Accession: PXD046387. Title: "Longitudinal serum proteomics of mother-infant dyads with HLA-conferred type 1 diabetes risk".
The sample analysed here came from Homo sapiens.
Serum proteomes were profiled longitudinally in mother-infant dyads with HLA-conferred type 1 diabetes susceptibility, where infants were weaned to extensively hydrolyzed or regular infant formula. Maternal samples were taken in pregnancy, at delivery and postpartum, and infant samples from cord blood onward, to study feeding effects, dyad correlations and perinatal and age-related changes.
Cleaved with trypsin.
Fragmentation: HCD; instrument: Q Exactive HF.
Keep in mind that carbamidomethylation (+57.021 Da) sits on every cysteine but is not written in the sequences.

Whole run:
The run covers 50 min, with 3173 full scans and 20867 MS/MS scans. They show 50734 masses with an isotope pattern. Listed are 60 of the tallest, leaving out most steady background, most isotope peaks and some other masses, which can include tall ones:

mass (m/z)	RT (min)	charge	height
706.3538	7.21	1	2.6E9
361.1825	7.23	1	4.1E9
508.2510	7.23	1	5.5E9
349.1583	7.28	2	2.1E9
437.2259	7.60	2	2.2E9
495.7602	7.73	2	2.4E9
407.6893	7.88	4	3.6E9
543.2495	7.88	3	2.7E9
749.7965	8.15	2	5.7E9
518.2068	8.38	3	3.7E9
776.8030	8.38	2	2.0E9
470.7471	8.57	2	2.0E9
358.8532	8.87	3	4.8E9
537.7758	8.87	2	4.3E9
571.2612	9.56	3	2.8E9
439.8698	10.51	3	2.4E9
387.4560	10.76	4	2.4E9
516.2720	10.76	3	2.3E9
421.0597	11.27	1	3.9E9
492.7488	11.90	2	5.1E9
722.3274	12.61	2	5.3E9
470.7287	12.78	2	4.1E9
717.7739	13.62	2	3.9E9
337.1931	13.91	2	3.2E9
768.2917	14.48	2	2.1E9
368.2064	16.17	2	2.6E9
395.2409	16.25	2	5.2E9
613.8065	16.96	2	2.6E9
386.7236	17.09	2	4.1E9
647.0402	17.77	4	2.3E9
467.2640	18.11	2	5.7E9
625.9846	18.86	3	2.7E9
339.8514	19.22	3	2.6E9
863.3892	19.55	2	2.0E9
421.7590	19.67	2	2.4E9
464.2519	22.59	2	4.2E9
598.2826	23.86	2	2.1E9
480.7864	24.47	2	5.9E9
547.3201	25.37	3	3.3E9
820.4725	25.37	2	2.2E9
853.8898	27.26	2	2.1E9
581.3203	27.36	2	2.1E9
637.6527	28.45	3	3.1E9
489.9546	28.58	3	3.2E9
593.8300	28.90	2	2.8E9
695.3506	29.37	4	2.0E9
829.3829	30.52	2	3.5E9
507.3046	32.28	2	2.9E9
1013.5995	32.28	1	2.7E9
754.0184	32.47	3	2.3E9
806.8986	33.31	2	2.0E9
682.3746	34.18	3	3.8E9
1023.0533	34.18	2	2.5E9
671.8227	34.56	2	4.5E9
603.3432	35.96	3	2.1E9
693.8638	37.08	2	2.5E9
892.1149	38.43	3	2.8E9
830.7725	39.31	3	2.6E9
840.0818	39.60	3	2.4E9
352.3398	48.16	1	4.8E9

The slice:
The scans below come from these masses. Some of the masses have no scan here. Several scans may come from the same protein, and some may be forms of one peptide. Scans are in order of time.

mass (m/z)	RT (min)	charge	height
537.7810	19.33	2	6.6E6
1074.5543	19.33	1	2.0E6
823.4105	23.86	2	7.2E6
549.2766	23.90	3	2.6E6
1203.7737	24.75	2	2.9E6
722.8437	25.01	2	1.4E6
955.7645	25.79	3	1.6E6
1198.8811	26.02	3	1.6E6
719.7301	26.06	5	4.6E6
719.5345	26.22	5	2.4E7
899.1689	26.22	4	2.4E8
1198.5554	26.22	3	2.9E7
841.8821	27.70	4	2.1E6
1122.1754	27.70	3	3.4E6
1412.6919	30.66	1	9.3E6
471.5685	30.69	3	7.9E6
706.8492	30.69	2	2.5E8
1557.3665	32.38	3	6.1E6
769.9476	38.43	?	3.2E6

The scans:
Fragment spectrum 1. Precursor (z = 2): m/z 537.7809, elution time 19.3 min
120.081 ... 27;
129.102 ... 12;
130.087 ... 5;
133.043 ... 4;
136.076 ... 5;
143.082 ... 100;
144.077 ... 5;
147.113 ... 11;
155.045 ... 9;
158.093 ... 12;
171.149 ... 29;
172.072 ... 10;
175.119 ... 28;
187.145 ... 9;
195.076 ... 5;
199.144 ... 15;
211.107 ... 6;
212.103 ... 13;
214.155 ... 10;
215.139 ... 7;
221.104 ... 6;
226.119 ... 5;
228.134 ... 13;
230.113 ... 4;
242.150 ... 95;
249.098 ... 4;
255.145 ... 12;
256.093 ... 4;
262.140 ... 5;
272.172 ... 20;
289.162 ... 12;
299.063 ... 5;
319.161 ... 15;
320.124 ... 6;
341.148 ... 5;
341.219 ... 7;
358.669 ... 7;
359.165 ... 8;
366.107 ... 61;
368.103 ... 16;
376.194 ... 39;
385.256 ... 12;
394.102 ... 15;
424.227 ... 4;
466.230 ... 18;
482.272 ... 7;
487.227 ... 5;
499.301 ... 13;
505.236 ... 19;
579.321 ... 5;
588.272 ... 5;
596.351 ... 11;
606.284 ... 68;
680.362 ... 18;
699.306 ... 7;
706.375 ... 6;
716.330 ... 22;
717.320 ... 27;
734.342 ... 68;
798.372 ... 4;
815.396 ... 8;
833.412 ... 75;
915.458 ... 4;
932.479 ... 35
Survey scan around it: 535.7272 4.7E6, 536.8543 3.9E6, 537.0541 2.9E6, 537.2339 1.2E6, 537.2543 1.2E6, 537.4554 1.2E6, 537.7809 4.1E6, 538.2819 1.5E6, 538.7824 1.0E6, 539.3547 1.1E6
Possible sequences:
#1 (+43.01)-VVVQTESGGR (prob. 90%)
Fragment ions:
143.082	b1
158.093	y1-NH3
171.149	VV-CO internal
175.119	y1
199.144	VV internal
212.103	QT-H2O internal
214.155	a2
228.134	VQ internal
230.113	QT internal
242.150	b2
289.162	y3
341.219	b3
358.669	y7-H2O++
359.165	y4-NH3
376.194	y4
487.227	y5-H2O
505.236	y5
588.272	y6-H2O
606.284	y6
716.330	y7-H2O
717.320	y7-NH3
734.342	y7
815.396	y8-H2O
833.412	y8
915.458	y9-NH3
932.479	y9

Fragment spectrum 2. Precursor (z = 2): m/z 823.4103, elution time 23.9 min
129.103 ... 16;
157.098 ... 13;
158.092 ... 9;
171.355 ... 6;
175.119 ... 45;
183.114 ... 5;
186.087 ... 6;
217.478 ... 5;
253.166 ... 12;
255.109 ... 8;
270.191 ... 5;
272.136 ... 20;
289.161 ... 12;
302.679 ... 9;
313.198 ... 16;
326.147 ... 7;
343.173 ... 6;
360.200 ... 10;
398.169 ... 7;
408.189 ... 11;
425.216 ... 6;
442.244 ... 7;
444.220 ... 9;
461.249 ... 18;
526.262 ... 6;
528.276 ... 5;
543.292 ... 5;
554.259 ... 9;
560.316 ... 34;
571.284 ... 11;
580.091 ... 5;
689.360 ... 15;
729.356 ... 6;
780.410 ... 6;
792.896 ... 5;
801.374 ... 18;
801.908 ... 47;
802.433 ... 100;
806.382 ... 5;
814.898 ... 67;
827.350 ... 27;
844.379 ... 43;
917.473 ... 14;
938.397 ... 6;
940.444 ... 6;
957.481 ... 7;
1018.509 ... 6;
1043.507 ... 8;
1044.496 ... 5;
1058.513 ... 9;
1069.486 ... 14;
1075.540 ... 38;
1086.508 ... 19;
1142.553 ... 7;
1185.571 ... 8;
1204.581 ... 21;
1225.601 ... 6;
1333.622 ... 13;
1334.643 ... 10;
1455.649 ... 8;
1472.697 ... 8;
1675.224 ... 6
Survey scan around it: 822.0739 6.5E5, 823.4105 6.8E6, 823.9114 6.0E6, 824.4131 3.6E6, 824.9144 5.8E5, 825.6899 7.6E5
Possible sequences:
#1 (+43.01)-IREEGTDLEVTANR (prob. 90%)
Fragment ions:
129.103	a1
157.098	b1
158.092	y1-NH3
175.119	y1
186.087	AN internal
272.136	y2-NH3
289.161	y2
313.198	b2
343.173	y3-NH3
360.200	y3
425.216	b3-NH3
442.244	b3
444.220	y4-NH3
461.249	y4
543.292	y5-NH3
554.259	b4-NH3
560.316	y5
571.284	b4
689.360	y6
729.356	b6
802.433	y7
814.898	prec-NH3++
827.350	b7-NH3
844.379	b7
917.473	y8
940.444	b8-NH3
1018.509	y9
1058.513	y10-NH3
1069.486	b9-NH3
1075.540	y10
1086.508	b9
1185.571	b10
1204.581	y11
1333.622	y12
1472.697	y13-NH3

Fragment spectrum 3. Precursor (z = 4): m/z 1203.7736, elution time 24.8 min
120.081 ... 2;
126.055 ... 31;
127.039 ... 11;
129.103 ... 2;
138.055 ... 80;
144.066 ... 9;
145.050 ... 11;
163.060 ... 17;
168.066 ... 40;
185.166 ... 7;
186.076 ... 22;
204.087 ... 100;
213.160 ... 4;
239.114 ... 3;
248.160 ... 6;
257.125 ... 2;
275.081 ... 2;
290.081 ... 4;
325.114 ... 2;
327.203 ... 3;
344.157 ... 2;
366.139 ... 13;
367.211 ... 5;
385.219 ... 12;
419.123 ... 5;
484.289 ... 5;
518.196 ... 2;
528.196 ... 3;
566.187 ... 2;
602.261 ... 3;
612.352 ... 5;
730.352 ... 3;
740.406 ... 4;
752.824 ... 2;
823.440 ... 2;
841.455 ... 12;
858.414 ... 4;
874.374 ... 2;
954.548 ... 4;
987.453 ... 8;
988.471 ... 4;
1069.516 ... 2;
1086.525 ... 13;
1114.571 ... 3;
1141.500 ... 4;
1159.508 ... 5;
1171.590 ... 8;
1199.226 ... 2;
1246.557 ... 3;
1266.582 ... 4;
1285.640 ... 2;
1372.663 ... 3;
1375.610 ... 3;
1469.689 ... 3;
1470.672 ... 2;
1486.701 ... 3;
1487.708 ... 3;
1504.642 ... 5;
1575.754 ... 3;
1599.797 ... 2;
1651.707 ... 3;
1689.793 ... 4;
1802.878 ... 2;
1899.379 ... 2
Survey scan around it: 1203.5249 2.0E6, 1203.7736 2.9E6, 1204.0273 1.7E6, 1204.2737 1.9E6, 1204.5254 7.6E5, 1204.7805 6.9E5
Possible sequences: unassigned

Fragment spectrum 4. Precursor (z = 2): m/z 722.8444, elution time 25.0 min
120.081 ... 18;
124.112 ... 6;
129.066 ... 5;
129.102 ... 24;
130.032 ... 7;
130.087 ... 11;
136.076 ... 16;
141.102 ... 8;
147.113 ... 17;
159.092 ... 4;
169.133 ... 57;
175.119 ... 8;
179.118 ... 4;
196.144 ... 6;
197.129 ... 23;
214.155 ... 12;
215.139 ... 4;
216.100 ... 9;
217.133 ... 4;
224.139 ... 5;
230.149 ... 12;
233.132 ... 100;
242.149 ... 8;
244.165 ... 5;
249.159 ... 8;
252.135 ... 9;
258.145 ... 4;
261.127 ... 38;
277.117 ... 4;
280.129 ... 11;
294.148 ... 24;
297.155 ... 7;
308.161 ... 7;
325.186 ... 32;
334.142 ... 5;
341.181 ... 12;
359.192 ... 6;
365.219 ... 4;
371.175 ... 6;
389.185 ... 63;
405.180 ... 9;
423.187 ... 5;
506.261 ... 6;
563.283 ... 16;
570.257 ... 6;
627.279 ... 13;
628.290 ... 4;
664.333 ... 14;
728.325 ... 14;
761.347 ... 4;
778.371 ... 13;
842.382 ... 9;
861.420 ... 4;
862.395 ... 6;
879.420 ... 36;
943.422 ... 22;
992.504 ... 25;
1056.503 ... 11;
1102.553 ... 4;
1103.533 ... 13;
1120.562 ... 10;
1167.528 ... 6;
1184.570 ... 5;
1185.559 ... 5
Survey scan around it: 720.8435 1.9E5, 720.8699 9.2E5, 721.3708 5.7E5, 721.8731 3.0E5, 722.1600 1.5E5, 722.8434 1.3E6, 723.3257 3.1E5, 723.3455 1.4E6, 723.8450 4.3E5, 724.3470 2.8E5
Possible sequences:
#1 M(+15.99)LQITNTGFEM(+15.99)K (prob. 99%)
Fragment ions:
120.081	F immonium
129.102	y1-H2O
130.087	y1-NH3
147.113	y1
197.129	b2-CH4SO
214.155	LQ-CO internal
215.139	IT internal
216.100	TN internal
230.149	y2-CH4SO
233.132	a2
242.149	LQ internal
261.127	b2
277.117	y2-NH3
294.148	y2
325.186	b3-CH4SO
334.142	GFE internal
359.192	y3-CH4SO
371.175	b3-H2O
389.185	b3
405.180	y3-H2O
423.187	y3
506.261	y4-CH4SO
563.283	y5-CH4SO
570.257	y4
627.279	y5
664.333	y6-CH4SO
728.325	y6
778.371	y7-CH4SO
842.382	y7
879.420	y8-CH4SO
943.422	y8
992.504	y9-CH4SO
1056.503	y9
1120.562	y10-CH4SO
1167.528	y10-NH3
1184.570	y10

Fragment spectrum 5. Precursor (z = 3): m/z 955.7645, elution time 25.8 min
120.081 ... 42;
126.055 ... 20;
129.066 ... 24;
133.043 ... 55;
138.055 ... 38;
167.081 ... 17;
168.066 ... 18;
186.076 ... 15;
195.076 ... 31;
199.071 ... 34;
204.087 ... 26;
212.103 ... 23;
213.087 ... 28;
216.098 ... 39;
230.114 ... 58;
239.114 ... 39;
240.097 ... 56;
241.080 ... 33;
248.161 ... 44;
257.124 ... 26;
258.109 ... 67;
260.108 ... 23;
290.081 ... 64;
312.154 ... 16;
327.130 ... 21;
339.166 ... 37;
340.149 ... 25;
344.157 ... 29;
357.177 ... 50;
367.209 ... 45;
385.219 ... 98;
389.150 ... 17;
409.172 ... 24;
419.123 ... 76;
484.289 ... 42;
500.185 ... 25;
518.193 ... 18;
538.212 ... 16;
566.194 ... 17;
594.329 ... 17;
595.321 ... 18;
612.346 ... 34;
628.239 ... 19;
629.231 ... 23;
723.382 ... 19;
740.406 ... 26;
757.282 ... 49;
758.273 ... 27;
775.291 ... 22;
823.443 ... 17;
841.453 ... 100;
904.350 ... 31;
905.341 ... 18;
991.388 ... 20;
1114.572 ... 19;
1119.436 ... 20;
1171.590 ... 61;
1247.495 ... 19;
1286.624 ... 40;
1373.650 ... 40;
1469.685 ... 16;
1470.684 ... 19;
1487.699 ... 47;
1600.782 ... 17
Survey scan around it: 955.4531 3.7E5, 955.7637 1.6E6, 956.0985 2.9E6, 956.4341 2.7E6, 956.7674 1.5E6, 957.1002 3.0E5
Possible sequences:
#1 QEVCEEFSQQLNSN(+0.98)GCITQQVHTK (prob. 98%)
Fragment ions:
120.081	F immonium
133.043	C(cam) immonium
216.098	SQ internal
230.114	a2
239.114	HT internal
240.097	b2-H2O
241.080	b2-NH3
248.161	y2
257.124	QQ internal
258.109	b2
260.108	VC internal
290.081	CE internal
339.166	b3-H2O
340.149	b3-NH3
344.157	SQQ internal
357.177	b3
367.209	y3-H2O
385.219	y3
389.150	EVC internal
419.123	CEE internal
484.289	y4
500.185	b4-NH3
518.193	EVCE internal
566.194	CEEF internal
595.321	y5-NH3
612.346	y5
628.239	b5-H2O
629.231	b5-NH3
723.382	y6-NH3
740.406	y6
757.282	b6-H2O
758.273	b6-NH3
775.291	b6
823.443	y7-H2O
841.453	y7
904.350	b7-H2O
905.341	b7-NH3
991.388	b8-H2O
1114.572	y9
1119.436	b9-H2O
1171.590	y10
1247.495	b10-H2O
1286.624	y11
1373.650	y12
1469.685	y13-H2O
1470.684	y13-H2O M+1
1487.699	y13
1600.782	y14

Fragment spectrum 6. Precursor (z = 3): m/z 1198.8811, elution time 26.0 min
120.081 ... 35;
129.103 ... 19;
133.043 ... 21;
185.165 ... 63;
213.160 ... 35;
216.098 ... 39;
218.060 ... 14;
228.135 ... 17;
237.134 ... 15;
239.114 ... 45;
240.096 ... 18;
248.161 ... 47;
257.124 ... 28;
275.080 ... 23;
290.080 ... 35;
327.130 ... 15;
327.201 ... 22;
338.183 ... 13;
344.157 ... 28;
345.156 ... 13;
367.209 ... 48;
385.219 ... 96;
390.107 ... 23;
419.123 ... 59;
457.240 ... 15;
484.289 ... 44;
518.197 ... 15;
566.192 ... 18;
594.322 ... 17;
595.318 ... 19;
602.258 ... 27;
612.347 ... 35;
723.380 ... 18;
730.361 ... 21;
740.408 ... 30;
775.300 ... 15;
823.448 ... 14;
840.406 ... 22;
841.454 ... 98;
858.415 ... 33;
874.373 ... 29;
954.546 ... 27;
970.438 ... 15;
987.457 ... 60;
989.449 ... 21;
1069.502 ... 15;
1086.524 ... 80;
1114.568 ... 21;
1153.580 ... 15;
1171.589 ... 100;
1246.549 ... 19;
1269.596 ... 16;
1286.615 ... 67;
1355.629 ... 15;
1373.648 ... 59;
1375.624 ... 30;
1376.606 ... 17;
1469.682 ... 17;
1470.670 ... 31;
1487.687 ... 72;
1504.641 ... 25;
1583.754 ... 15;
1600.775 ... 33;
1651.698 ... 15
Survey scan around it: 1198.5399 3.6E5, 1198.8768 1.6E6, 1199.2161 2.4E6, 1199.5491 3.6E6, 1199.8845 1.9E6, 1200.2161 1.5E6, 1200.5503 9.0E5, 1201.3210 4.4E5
Relative to scan 5, this peptide measures about 729.35 Da heavier. Recurring here: scan 5's y6, y7, y9, y10, y11, y12, y13 and y14. Shifted by that mass: that scan's b2 to 987.457 (b8 here), b3 to 1086.524 (b9 here), b6 to 1504.641 (b12 here).
Possible sequences:
#1 VLNCDKQEVCEEFSQQLNSN(+0.98)GCITQQVHTK (prob. 99%)
Fragment ions:
120.081	F immonium
129.103	y1-H2O
133.043	C(cam) immonium
185.165	a2
213.160	b2
216.098	SQ internal
218.060	GC internal
228.135	LN internal
237.134	VH internal
239.114	HT internal
248.161	y2
257.124	QQ internal
275.080	NC internal
290.080	CE internal
327.201	b3
338.183	VHT internal
344.157	SQQ internal
367.209	y3-H2O
385.219	y3
390.107	NCD internal
419.123	CEE internal
457.240	SQQL internal
484.289	y4
566.192	CEEF internal
595.318	y5-NH3
602.258	b5
612.347	y5
723.380	y6-NH3
730.361	b6
740.408	y6
823.448	y7-H2O
840.406	b7-H2O
841.454	y7
858.415	b7
954.546	y8
970.438	b8-NH3
987.457	b8
1069.502	b9-NH3
1086.524	b9
1114.568	y9
1153.580	y10-H2O
1171.589	y10
1246.549	b10
1269.596	y11-NH3
1286.615	y11
1355.629	y12-H2O
1373.648	y12
1469.682	y13-H2O
1470.670	y13-NH3
1487.687	y13
1504.641	b12
1583.754	y14-NH3
1600.775	y14
1651.698	b13

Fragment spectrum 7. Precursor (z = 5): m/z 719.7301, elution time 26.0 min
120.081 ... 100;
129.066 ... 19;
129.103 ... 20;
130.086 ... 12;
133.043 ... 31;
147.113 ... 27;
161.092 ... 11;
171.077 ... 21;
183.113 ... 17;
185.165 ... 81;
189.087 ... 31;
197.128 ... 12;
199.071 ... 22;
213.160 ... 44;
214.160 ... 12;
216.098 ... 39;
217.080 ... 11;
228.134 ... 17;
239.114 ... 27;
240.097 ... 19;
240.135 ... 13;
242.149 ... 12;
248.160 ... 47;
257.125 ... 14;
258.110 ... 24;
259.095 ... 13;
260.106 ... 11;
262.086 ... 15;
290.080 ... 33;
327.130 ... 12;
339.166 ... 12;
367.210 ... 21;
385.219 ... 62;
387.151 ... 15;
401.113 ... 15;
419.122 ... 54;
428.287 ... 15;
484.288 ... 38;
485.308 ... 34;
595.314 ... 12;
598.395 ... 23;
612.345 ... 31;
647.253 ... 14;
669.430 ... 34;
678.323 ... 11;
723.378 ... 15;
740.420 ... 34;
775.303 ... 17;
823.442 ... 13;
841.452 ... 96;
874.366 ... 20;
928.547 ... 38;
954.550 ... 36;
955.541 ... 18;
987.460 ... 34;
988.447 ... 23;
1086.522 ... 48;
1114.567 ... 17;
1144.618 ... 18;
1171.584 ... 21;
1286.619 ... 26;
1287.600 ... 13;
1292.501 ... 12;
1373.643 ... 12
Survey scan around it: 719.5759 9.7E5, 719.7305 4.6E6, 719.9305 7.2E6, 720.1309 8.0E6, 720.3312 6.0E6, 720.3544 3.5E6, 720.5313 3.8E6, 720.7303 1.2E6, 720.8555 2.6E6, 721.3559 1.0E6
Same neutral mass as scan 6, at another charge and at about the same time. The peaks in common include that scan's y3, y4, y5, y7, y9, y10, y11 and y12.
Possible sequences:
#1 VLNCDKQEVCEEFSQQLNSN(+0.98)GCITQQVHTK (prob. 90%)
Fragment ions:
120.081	F immonium
129.103	y1-H2O
130.086	y1-NH3
133.043	C(cam) immonium
147.113	y1
185.165	a2
213.160	b2
214.160	b2 M+1
216.098	SQ internal
228.134	LN internal
239.114	HT internal
240.097	QE-H2O internal
242.149	QL internal
248.160	y2
257.125	QQ internal
258.110	QE internal
260.106	VC internal
262.086	CE-CO internal
290.080	CE internal
367.210	y3-H2O
385.219	y3
401.113	CEE-H2O internal
419.122	CEE internal
484.288	y4
595.314	y5-NH3
612.345	y5
678.323	y12-H2O++
723.378	y6-NH3
823.442	y7-H2O
841.452	y7
987.460	b8
1086.522	b9
1114.567	y9
1171.584	y10
1286.619	y11
1373.643	y12

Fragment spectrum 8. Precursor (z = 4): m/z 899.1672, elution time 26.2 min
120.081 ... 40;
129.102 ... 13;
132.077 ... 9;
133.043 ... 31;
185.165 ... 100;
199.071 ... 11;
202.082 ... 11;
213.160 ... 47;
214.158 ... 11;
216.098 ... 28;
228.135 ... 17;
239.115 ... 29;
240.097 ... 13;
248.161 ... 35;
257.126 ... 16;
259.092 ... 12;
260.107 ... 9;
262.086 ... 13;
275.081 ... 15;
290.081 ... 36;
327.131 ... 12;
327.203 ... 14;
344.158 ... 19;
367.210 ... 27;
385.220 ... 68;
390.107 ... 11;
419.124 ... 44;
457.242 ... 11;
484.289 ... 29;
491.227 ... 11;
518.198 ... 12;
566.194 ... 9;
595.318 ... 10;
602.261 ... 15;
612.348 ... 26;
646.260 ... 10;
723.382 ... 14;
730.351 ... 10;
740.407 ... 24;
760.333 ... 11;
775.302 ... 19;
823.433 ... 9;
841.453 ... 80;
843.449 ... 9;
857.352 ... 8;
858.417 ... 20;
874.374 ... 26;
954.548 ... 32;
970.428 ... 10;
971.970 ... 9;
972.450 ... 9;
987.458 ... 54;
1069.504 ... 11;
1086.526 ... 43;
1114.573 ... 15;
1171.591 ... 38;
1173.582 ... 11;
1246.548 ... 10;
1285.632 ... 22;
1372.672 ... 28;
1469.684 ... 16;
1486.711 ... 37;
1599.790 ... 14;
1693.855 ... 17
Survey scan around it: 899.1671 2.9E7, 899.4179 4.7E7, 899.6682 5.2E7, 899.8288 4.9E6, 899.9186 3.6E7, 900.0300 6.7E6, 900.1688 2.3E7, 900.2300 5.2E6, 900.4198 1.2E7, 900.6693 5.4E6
Relative to scan 7, the neutral mass is about 0.97 Da lighter. Shared peaks include that scan's b9, y2, y3, y4, y5, y7, y9 and y10. Moved by the same mass: that scan's y11 to 1285.632, y12 to 1372.672.
Possible sequences:
#1 VLNCDKQEVCEEFSQQLNSNGCITQQVHTK (prob. 99%)
Fragment ions:
120.081	F immonium
129.102	y1-H2O
133.043	C(cam) immonium
185.165	a2
202.082	NS internal
213.160	b2
216.098	SQ internal
228.135	LN internal
239.115	HT internal
248.161	y2
257.126	QQ internal
259.092	EE internal
260.107	VC internal
262.086	CE-CO internal
275.081	NC internal
290.081	CE internal
327.203	b3
344.158	SQQ internal
367.210	y3-H2O
385.220	y3
390.107	NCD internal
419.124	CEE internal
457.242	SQQL internal
484.289	y4
491.227	FSQQ internal
566.194	CEEF internal
595.318	y5-NH3
602.261	b5
612.348	y5
723.382	y6-NH3
730.351	b6
740.407	y6
841.453	y7
858.417	b7
970.428	b8-NH3
971.970	y17++
987.458	b8
1069.504	b9-NH3
1086.526	b9
1114.573	y9
1171.591	y10
1246.548	b10
1285.632	y11
1372.672	y12
1469.684	y13-NH3
1486.711	y13
1599.790	y14

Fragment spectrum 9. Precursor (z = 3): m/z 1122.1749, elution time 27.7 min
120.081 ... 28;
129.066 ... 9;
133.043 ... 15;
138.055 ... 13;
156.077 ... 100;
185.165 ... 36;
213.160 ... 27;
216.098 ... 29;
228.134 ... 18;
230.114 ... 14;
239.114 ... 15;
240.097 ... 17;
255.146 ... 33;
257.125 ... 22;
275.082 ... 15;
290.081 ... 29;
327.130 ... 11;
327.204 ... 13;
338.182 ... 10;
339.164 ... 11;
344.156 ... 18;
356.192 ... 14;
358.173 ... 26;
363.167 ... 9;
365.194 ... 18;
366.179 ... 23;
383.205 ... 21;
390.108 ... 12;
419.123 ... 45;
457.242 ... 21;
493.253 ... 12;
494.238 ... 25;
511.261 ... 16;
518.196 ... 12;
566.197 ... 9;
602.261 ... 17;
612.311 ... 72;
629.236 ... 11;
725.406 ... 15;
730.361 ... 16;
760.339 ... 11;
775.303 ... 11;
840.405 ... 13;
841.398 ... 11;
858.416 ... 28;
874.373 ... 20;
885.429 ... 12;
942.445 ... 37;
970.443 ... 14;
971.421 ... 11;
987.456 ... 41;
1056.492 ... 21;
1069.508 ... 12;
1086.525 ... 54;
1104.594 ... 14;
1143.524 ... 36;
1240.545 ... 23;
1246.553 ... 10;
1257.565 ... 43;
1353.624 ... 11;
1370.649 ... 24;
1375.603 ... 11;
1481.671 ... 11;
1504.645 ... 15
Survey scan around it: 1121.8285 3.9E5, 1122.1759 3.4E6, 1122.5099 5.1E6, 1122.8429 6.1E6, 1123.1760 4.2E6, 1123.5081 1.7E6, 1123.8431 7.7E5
Relative to scan 8, this peptide measures about 229.14 Da lighter. The peaks in common include that scan's b2, b3, b5, b6, b7, b8, b9 and b10. Shifted by that mass: scan 8's y4 to 255.146 (y2 here), y5 to 383.205 (y3 here), y6 to 511.261 (y4 here), y7 to 612.311 (y5 here), y9 to 885.429 (y7 here).
Possible sequences:
#1 VLNCDKQEVCEEFSQQLNSNGCITQQVH (prob. 99%)
Fragment ions:
120.081	F immonium
133.043	C(cam) immonium
156.077	y1
185.165	a2
213.160	b2
216.098	SQ internal
228.134	LN internal
230.114	TQ internal
255.146	y2
257.125	QQ internal
275.082	NC internal
290.081	CE internal
327.204	b3
344.156	SQQ internal
356.192	QLN internal
358.173	TQQ internal
363.167	FSQ internal
365.194	y3-H2O
366.179	y3-NH3
383.205	y3
390.108	NCD internal
419.123	CEE internal
457.242	SQQL internal
493.253	y4-H2O
494.238	b8++
511.261	y4
518.196	EVCE internal
602.261	b5
612.311	y5
730.361	b6
840.405	b7-H2O
858.416	b7
885.429	y7
942.445	y8
987.456	b8
1056.492	y9
1069.508	b9-NH3
1086.525	b9
1143.524	y10
1240.545	b21++
1246.553	b10
1257.565	y11
1353.624	y12-NH3
1370.649	y12
1375.603	b11
1481.671	y13-NH3
1504.645	b12

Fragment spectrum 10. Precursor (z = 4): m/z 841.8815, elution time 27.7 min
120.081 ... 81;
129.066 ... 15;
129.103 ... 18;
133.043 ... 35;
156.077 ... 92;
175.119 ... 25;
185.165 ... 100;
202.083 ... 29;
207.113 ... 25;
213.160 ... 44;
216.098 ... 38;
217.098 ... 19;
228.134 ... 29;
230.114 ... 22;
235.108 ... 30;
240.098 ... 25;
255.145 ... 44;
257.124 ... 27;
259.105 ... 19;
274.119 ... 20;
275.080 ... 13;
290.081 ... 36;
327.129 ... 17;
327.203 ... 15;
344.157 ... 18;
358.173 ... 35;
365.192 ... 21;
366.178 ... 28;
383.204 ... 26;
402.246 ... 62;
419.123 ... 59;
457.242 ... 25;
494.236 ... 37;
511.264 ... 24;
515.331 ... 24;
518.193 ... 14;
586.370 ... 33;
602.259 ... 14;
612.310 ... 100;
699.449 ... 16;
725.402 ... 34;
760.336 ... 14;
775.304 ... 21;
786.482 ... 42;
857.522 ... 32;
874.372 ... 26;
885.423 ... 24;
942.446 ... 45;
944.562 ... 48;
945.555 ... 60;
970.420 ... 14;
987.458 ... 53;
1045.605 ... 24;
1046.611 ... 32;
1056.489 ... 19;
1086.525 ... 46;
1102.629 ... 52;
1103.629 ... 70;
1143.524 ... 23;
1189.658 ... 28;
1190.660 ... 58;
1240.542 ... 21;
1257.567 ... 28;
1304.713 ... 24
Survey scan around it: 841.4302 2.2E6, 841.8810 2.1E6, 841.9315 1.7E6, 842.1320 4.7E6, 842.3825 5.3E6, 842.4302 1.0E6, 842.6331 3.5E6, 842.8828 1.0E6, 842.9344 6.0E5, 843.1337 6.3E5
The same neutral mass as scan 9, in a different charge state and at about the same time. Recurring here: scan 9's y3, y4, y5, y7, y8, y9, y10 and y11.
Possible sequences:
#1 VLNCDKQEVCEEFSQQLNSNGCITQQVH (prob. 99%)
Fragment ions:
120.081	F immonium
133.043	C(cam) immonium
156.077	y1
185.165	a2
202.083	NS internal
207.113	FS-CO internal
213.160	b2
216.098	SQ internal
217.098	FS-H2O internal
228.134	LN internal
230.114	TQ internal
235.108	FS internal
255.145	y2
257.124	QQ internal
259.105	SNG internal
275.080	NC internal
290.081	CE internal
327.203	b3
344.157	SQQ internal
358.173	TQQ internal
365.192	y3-H2O
366.178	y3-NH3
383.204	y3
419.123	CEE internal
457.242	SQQL internal
494.236	b8++
511.264	y4
518.193	EVCE internal
602.259	b5
612.310	y5
760.336	y25++++
885.423	y7
942.446	y8
987.458	b8
1056.489	y9
1086.525	b9
1143.524	y10
1240.542	b21++
1257.567	y11

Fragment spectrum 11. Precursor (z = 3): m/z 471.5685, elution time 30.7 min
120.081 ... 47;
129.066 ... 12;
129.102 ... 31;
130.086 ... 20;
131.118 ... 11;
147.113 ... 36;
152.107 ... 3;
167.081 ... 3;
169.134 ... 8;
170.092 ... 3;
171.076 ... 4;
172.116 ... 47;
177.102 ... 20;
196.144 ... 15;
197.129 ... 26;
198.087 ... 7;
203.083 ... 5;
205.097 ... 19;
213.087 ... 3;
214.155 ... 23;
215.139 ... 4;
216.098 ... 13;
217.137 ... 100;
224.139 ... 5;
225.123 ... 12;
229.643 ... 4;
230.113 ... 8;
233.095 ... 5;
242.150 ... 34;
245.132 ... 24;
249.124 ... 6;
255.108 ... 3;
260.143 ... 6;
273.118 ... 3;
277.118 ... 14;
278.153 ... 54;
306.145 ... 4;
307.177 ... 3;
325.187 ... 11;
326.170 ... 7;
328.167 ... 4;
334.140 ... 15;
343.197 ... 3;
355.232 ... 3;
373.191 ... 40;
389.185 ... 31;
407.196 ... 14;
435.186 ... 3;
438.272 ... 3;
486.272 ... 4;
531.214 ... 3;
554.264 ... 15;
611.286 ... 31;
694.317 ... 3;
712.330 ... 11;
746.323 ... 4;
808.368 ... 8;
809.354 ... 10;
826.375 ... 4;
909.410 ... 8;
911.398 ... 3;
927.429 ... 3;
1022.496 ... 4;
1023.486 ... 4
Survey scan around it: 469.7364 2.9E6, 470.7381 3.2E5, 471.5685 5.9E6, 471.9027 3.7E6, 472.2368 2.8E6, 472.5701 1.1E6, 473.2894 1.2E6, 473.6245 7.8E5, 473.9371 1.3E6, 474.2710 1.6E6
Possible sequences:
#1 MLQITNTGFEMK (prob. 99%)
Fragment ions:
120.081	F immonium
129.102	y1-H2O
130.086	y1-NH3
147.113	y1
177.102	GF-CO internal
197.129	IT-H2O internal
198.087	TN-H2O internal
205.097	GF internal
214.155	LQ-CO internal
215.139	IT internal
216.098	TN internal
217.137	a2
242.150	LQ internal
245.132	b2
249.124	FE-CO internal
255.108	NTG-H2O internal
260.143	y2-H2O
273.118	NTG internal
277.118	FE internal
278.153	y2
306.145	y5++
325.187	QIT-H2O internal
334.140	GFE internal
343.197	QIT internal
355.232	LQI internal
373.191	b3
389.185	y3-H2O
407.196	y3
435.186	TGFE internal
486.272	b4
554.264	y4
611.286	y5
694.317	y6-H2O
712.330	y6
808.368	y7-H2O
809.354	y7-NH3
826.375	y7
909.410	y8-H2O
927.429	y8
1022.496	y9-H2O
1023.486	y9-NH3

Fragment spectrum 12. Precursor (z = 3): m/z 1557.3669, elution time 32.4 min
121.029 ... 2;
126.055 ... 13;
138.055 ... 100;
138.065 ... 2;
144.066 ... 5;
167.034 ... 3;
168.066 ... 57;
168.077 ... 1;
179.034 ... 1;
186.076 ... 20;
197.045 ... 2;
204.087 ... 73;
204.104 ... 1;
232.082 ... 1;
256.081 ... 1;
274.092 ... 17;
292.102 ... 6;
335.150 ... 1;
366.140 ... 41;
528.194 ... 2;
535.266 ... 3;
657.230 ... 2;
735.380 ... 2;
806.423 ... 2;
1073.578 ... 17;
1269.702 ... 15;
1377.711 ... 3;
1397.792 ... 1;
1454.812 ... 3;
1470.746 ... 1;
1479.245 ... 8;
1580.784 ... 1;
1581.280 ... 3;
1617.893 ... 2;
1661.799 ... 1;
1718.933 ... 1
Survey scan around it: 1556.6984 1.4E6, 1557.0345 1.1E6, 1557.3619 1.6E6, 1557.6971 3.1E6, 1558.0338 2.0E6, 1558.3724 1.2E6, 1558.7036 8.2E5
Possible sequences:
#1 VN(+1913.68)ITVCGEYTYGKPVPGLATVSLCR isolated at M+2 (prob. 90%)
Fragment ions:
138.055	HexNAc fragment oxonium
144.066	HexNAc fragment oxonium
168.066	HexNAc-2H2O oxonium
168.077	y2++
186.076	HexNAc-H2O oxonium
204.087	HexNAc oxonium
274.092	NeuAc-H2O oxonium
292.102	NeuAc oxonium
335.150	y2
366.140	HexHexNAc oxonium
528.194	Hex2HexNAc oxonium
535.266	y4
657.230	HexHexNAcNeuAc oxonium
735.380	y6
806.423	y7
1073.578	y10
1269.702	y12
1377.711	Y0++
1397.792	y13
1454.812	y14
1479.245	Y1++
1580.784	Y2++
1581.280	Y2++ M+1
1617.893	y15
1661.799	Y3++
1718.933	y16

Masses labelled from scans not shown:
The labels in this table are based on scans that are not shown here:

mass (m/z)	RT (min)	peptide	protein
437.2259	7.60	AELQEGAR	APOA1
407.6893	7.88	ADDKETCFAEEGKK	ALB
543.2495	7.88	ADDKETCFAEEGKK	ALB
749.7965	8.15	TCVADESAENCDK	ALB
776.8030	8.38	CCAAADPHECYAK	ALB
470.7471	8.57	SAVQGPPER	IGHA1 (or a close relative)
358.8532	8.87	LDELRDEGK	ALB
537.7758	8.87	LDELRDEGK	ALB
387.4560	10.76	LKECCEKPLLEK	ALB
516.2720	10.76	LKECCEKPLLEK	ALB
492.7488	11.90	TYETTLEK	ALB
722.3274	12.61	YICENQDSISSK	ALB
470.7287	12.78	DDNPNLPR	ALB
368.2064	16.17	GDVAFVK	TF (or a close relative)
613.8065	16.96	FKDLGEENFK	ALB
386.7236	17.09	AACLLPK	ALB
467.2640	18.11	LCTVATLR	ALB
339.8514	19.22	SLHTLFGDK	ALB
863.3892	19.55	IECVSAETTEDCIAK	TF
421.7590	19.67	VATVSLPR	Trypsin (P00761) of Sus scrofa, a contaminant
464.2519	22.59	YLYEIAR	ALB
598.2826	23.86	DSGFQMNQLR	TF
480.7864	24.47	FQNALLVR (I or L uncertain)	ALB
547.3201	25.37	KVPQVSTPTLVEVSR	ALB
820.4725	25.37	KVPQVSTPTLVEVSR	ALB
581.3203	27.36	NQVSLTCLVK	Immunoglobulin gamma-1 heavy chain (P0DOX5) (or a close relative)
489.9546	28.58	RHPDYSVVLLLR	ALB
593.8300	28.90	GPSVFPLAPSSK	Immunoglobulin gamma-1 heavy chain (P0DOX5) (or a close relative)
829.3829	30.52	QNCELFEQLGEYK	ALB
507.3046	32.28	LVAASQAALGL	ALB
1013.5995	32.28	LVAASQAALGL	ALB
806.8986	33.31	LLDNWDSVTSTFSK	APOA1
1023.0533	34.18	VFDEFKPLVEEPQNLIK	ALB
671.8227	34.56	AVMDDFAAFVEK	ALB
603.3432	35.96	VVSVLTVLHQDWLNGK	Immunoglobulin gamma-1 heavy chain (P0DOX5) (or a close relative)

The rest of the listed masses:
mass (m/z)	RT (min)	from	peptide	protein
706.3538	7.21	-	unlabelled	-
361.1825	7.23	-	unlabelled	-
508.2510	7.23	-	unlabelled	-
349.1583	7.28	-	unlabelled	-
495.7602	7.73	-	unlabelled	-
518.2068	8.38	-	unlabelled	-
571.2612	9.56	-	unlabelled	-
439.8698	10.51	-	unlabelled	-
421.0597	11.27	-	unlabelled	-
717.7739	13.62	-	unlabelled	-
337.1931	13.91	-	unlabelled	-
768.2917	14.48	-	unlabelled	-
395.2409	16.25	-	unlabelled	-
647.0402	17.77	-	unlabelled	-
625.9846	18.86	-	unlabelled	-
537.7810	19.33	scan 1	(+43.01)-VVVQTESGGR	PZP
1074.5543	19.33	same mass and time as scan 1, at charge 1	(+43.01)-VVVQTESGGR	PZP
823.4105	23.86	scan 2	(+43.01)-IREEGTDLEVTANR	PZP
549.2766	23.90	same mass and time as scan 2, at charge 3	(+43.01)-IREEGTDLEVTANR	PZP
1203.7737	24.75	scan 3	unlabelled	-
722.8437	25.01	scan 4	M(+15.99)LQITNTGFEM(+15.99)K	PZP
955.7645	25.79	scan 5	QEVCEEFSQQLNSN(+0.98)GCITQQVHTK	PZP
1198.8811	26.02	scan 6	VLNCDKQEVCEEFSQQLNSN(+0.98)GCITQQVHTK	PZP
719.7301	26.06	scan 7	VLNCDKQEVCEEFSQQLNSN(+0.98)GCITQQVHTK	PZP
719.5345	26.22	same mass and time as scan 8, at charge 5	VLNCDKQEVCEEFSQQLNSNGCITQQVHTK	PZP
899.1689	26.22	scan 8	VLNCDKQEVCEEFSQQLNSNGCITQQVHTK	PZP
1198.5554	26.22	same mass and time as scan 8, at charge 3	VLNCDKQEVCEEFSQQLNSNGCITQQVHTK	PZP
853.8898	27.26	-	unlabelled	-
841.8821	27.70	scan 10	VLNCDKQEVCEEFSQQLNSNGCITQQVH	PZP
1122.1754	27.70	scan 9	VLNCDKQEVCEEFSQQLNSNGCITQQVH	PZP
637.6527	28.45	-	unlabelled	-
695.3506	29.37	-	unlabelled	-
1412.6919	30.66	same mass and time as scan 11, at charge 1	MLQITNTGFEMK	PZP
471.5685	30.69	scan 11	MLQITNTGFEMK	PZP
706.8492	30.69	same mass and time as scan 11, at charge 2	MLQITNTGFEMK	PZP
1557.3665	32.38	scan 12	VN(+1913.68)ITVCGEYTYGKPVPGLATVSLCR isolated at M+2	PZP
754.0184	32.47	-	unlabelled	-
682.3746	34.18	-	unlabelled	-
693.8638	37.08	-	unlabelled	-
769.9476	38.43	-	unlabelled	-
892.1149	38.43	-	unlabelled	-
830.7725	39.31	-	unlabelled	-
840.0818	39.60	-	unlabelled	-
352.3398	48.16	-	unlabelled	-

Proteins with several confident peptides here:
- Scans 1, 2, 4, 5, 6, 7, 8, 9, 10, 11 and 12: 7 peptides of Pregnancy zone protein (PZP, P20742). These scans cover residues 204-213, 245-269, 274-315 and 322-335 of its 1482 residues.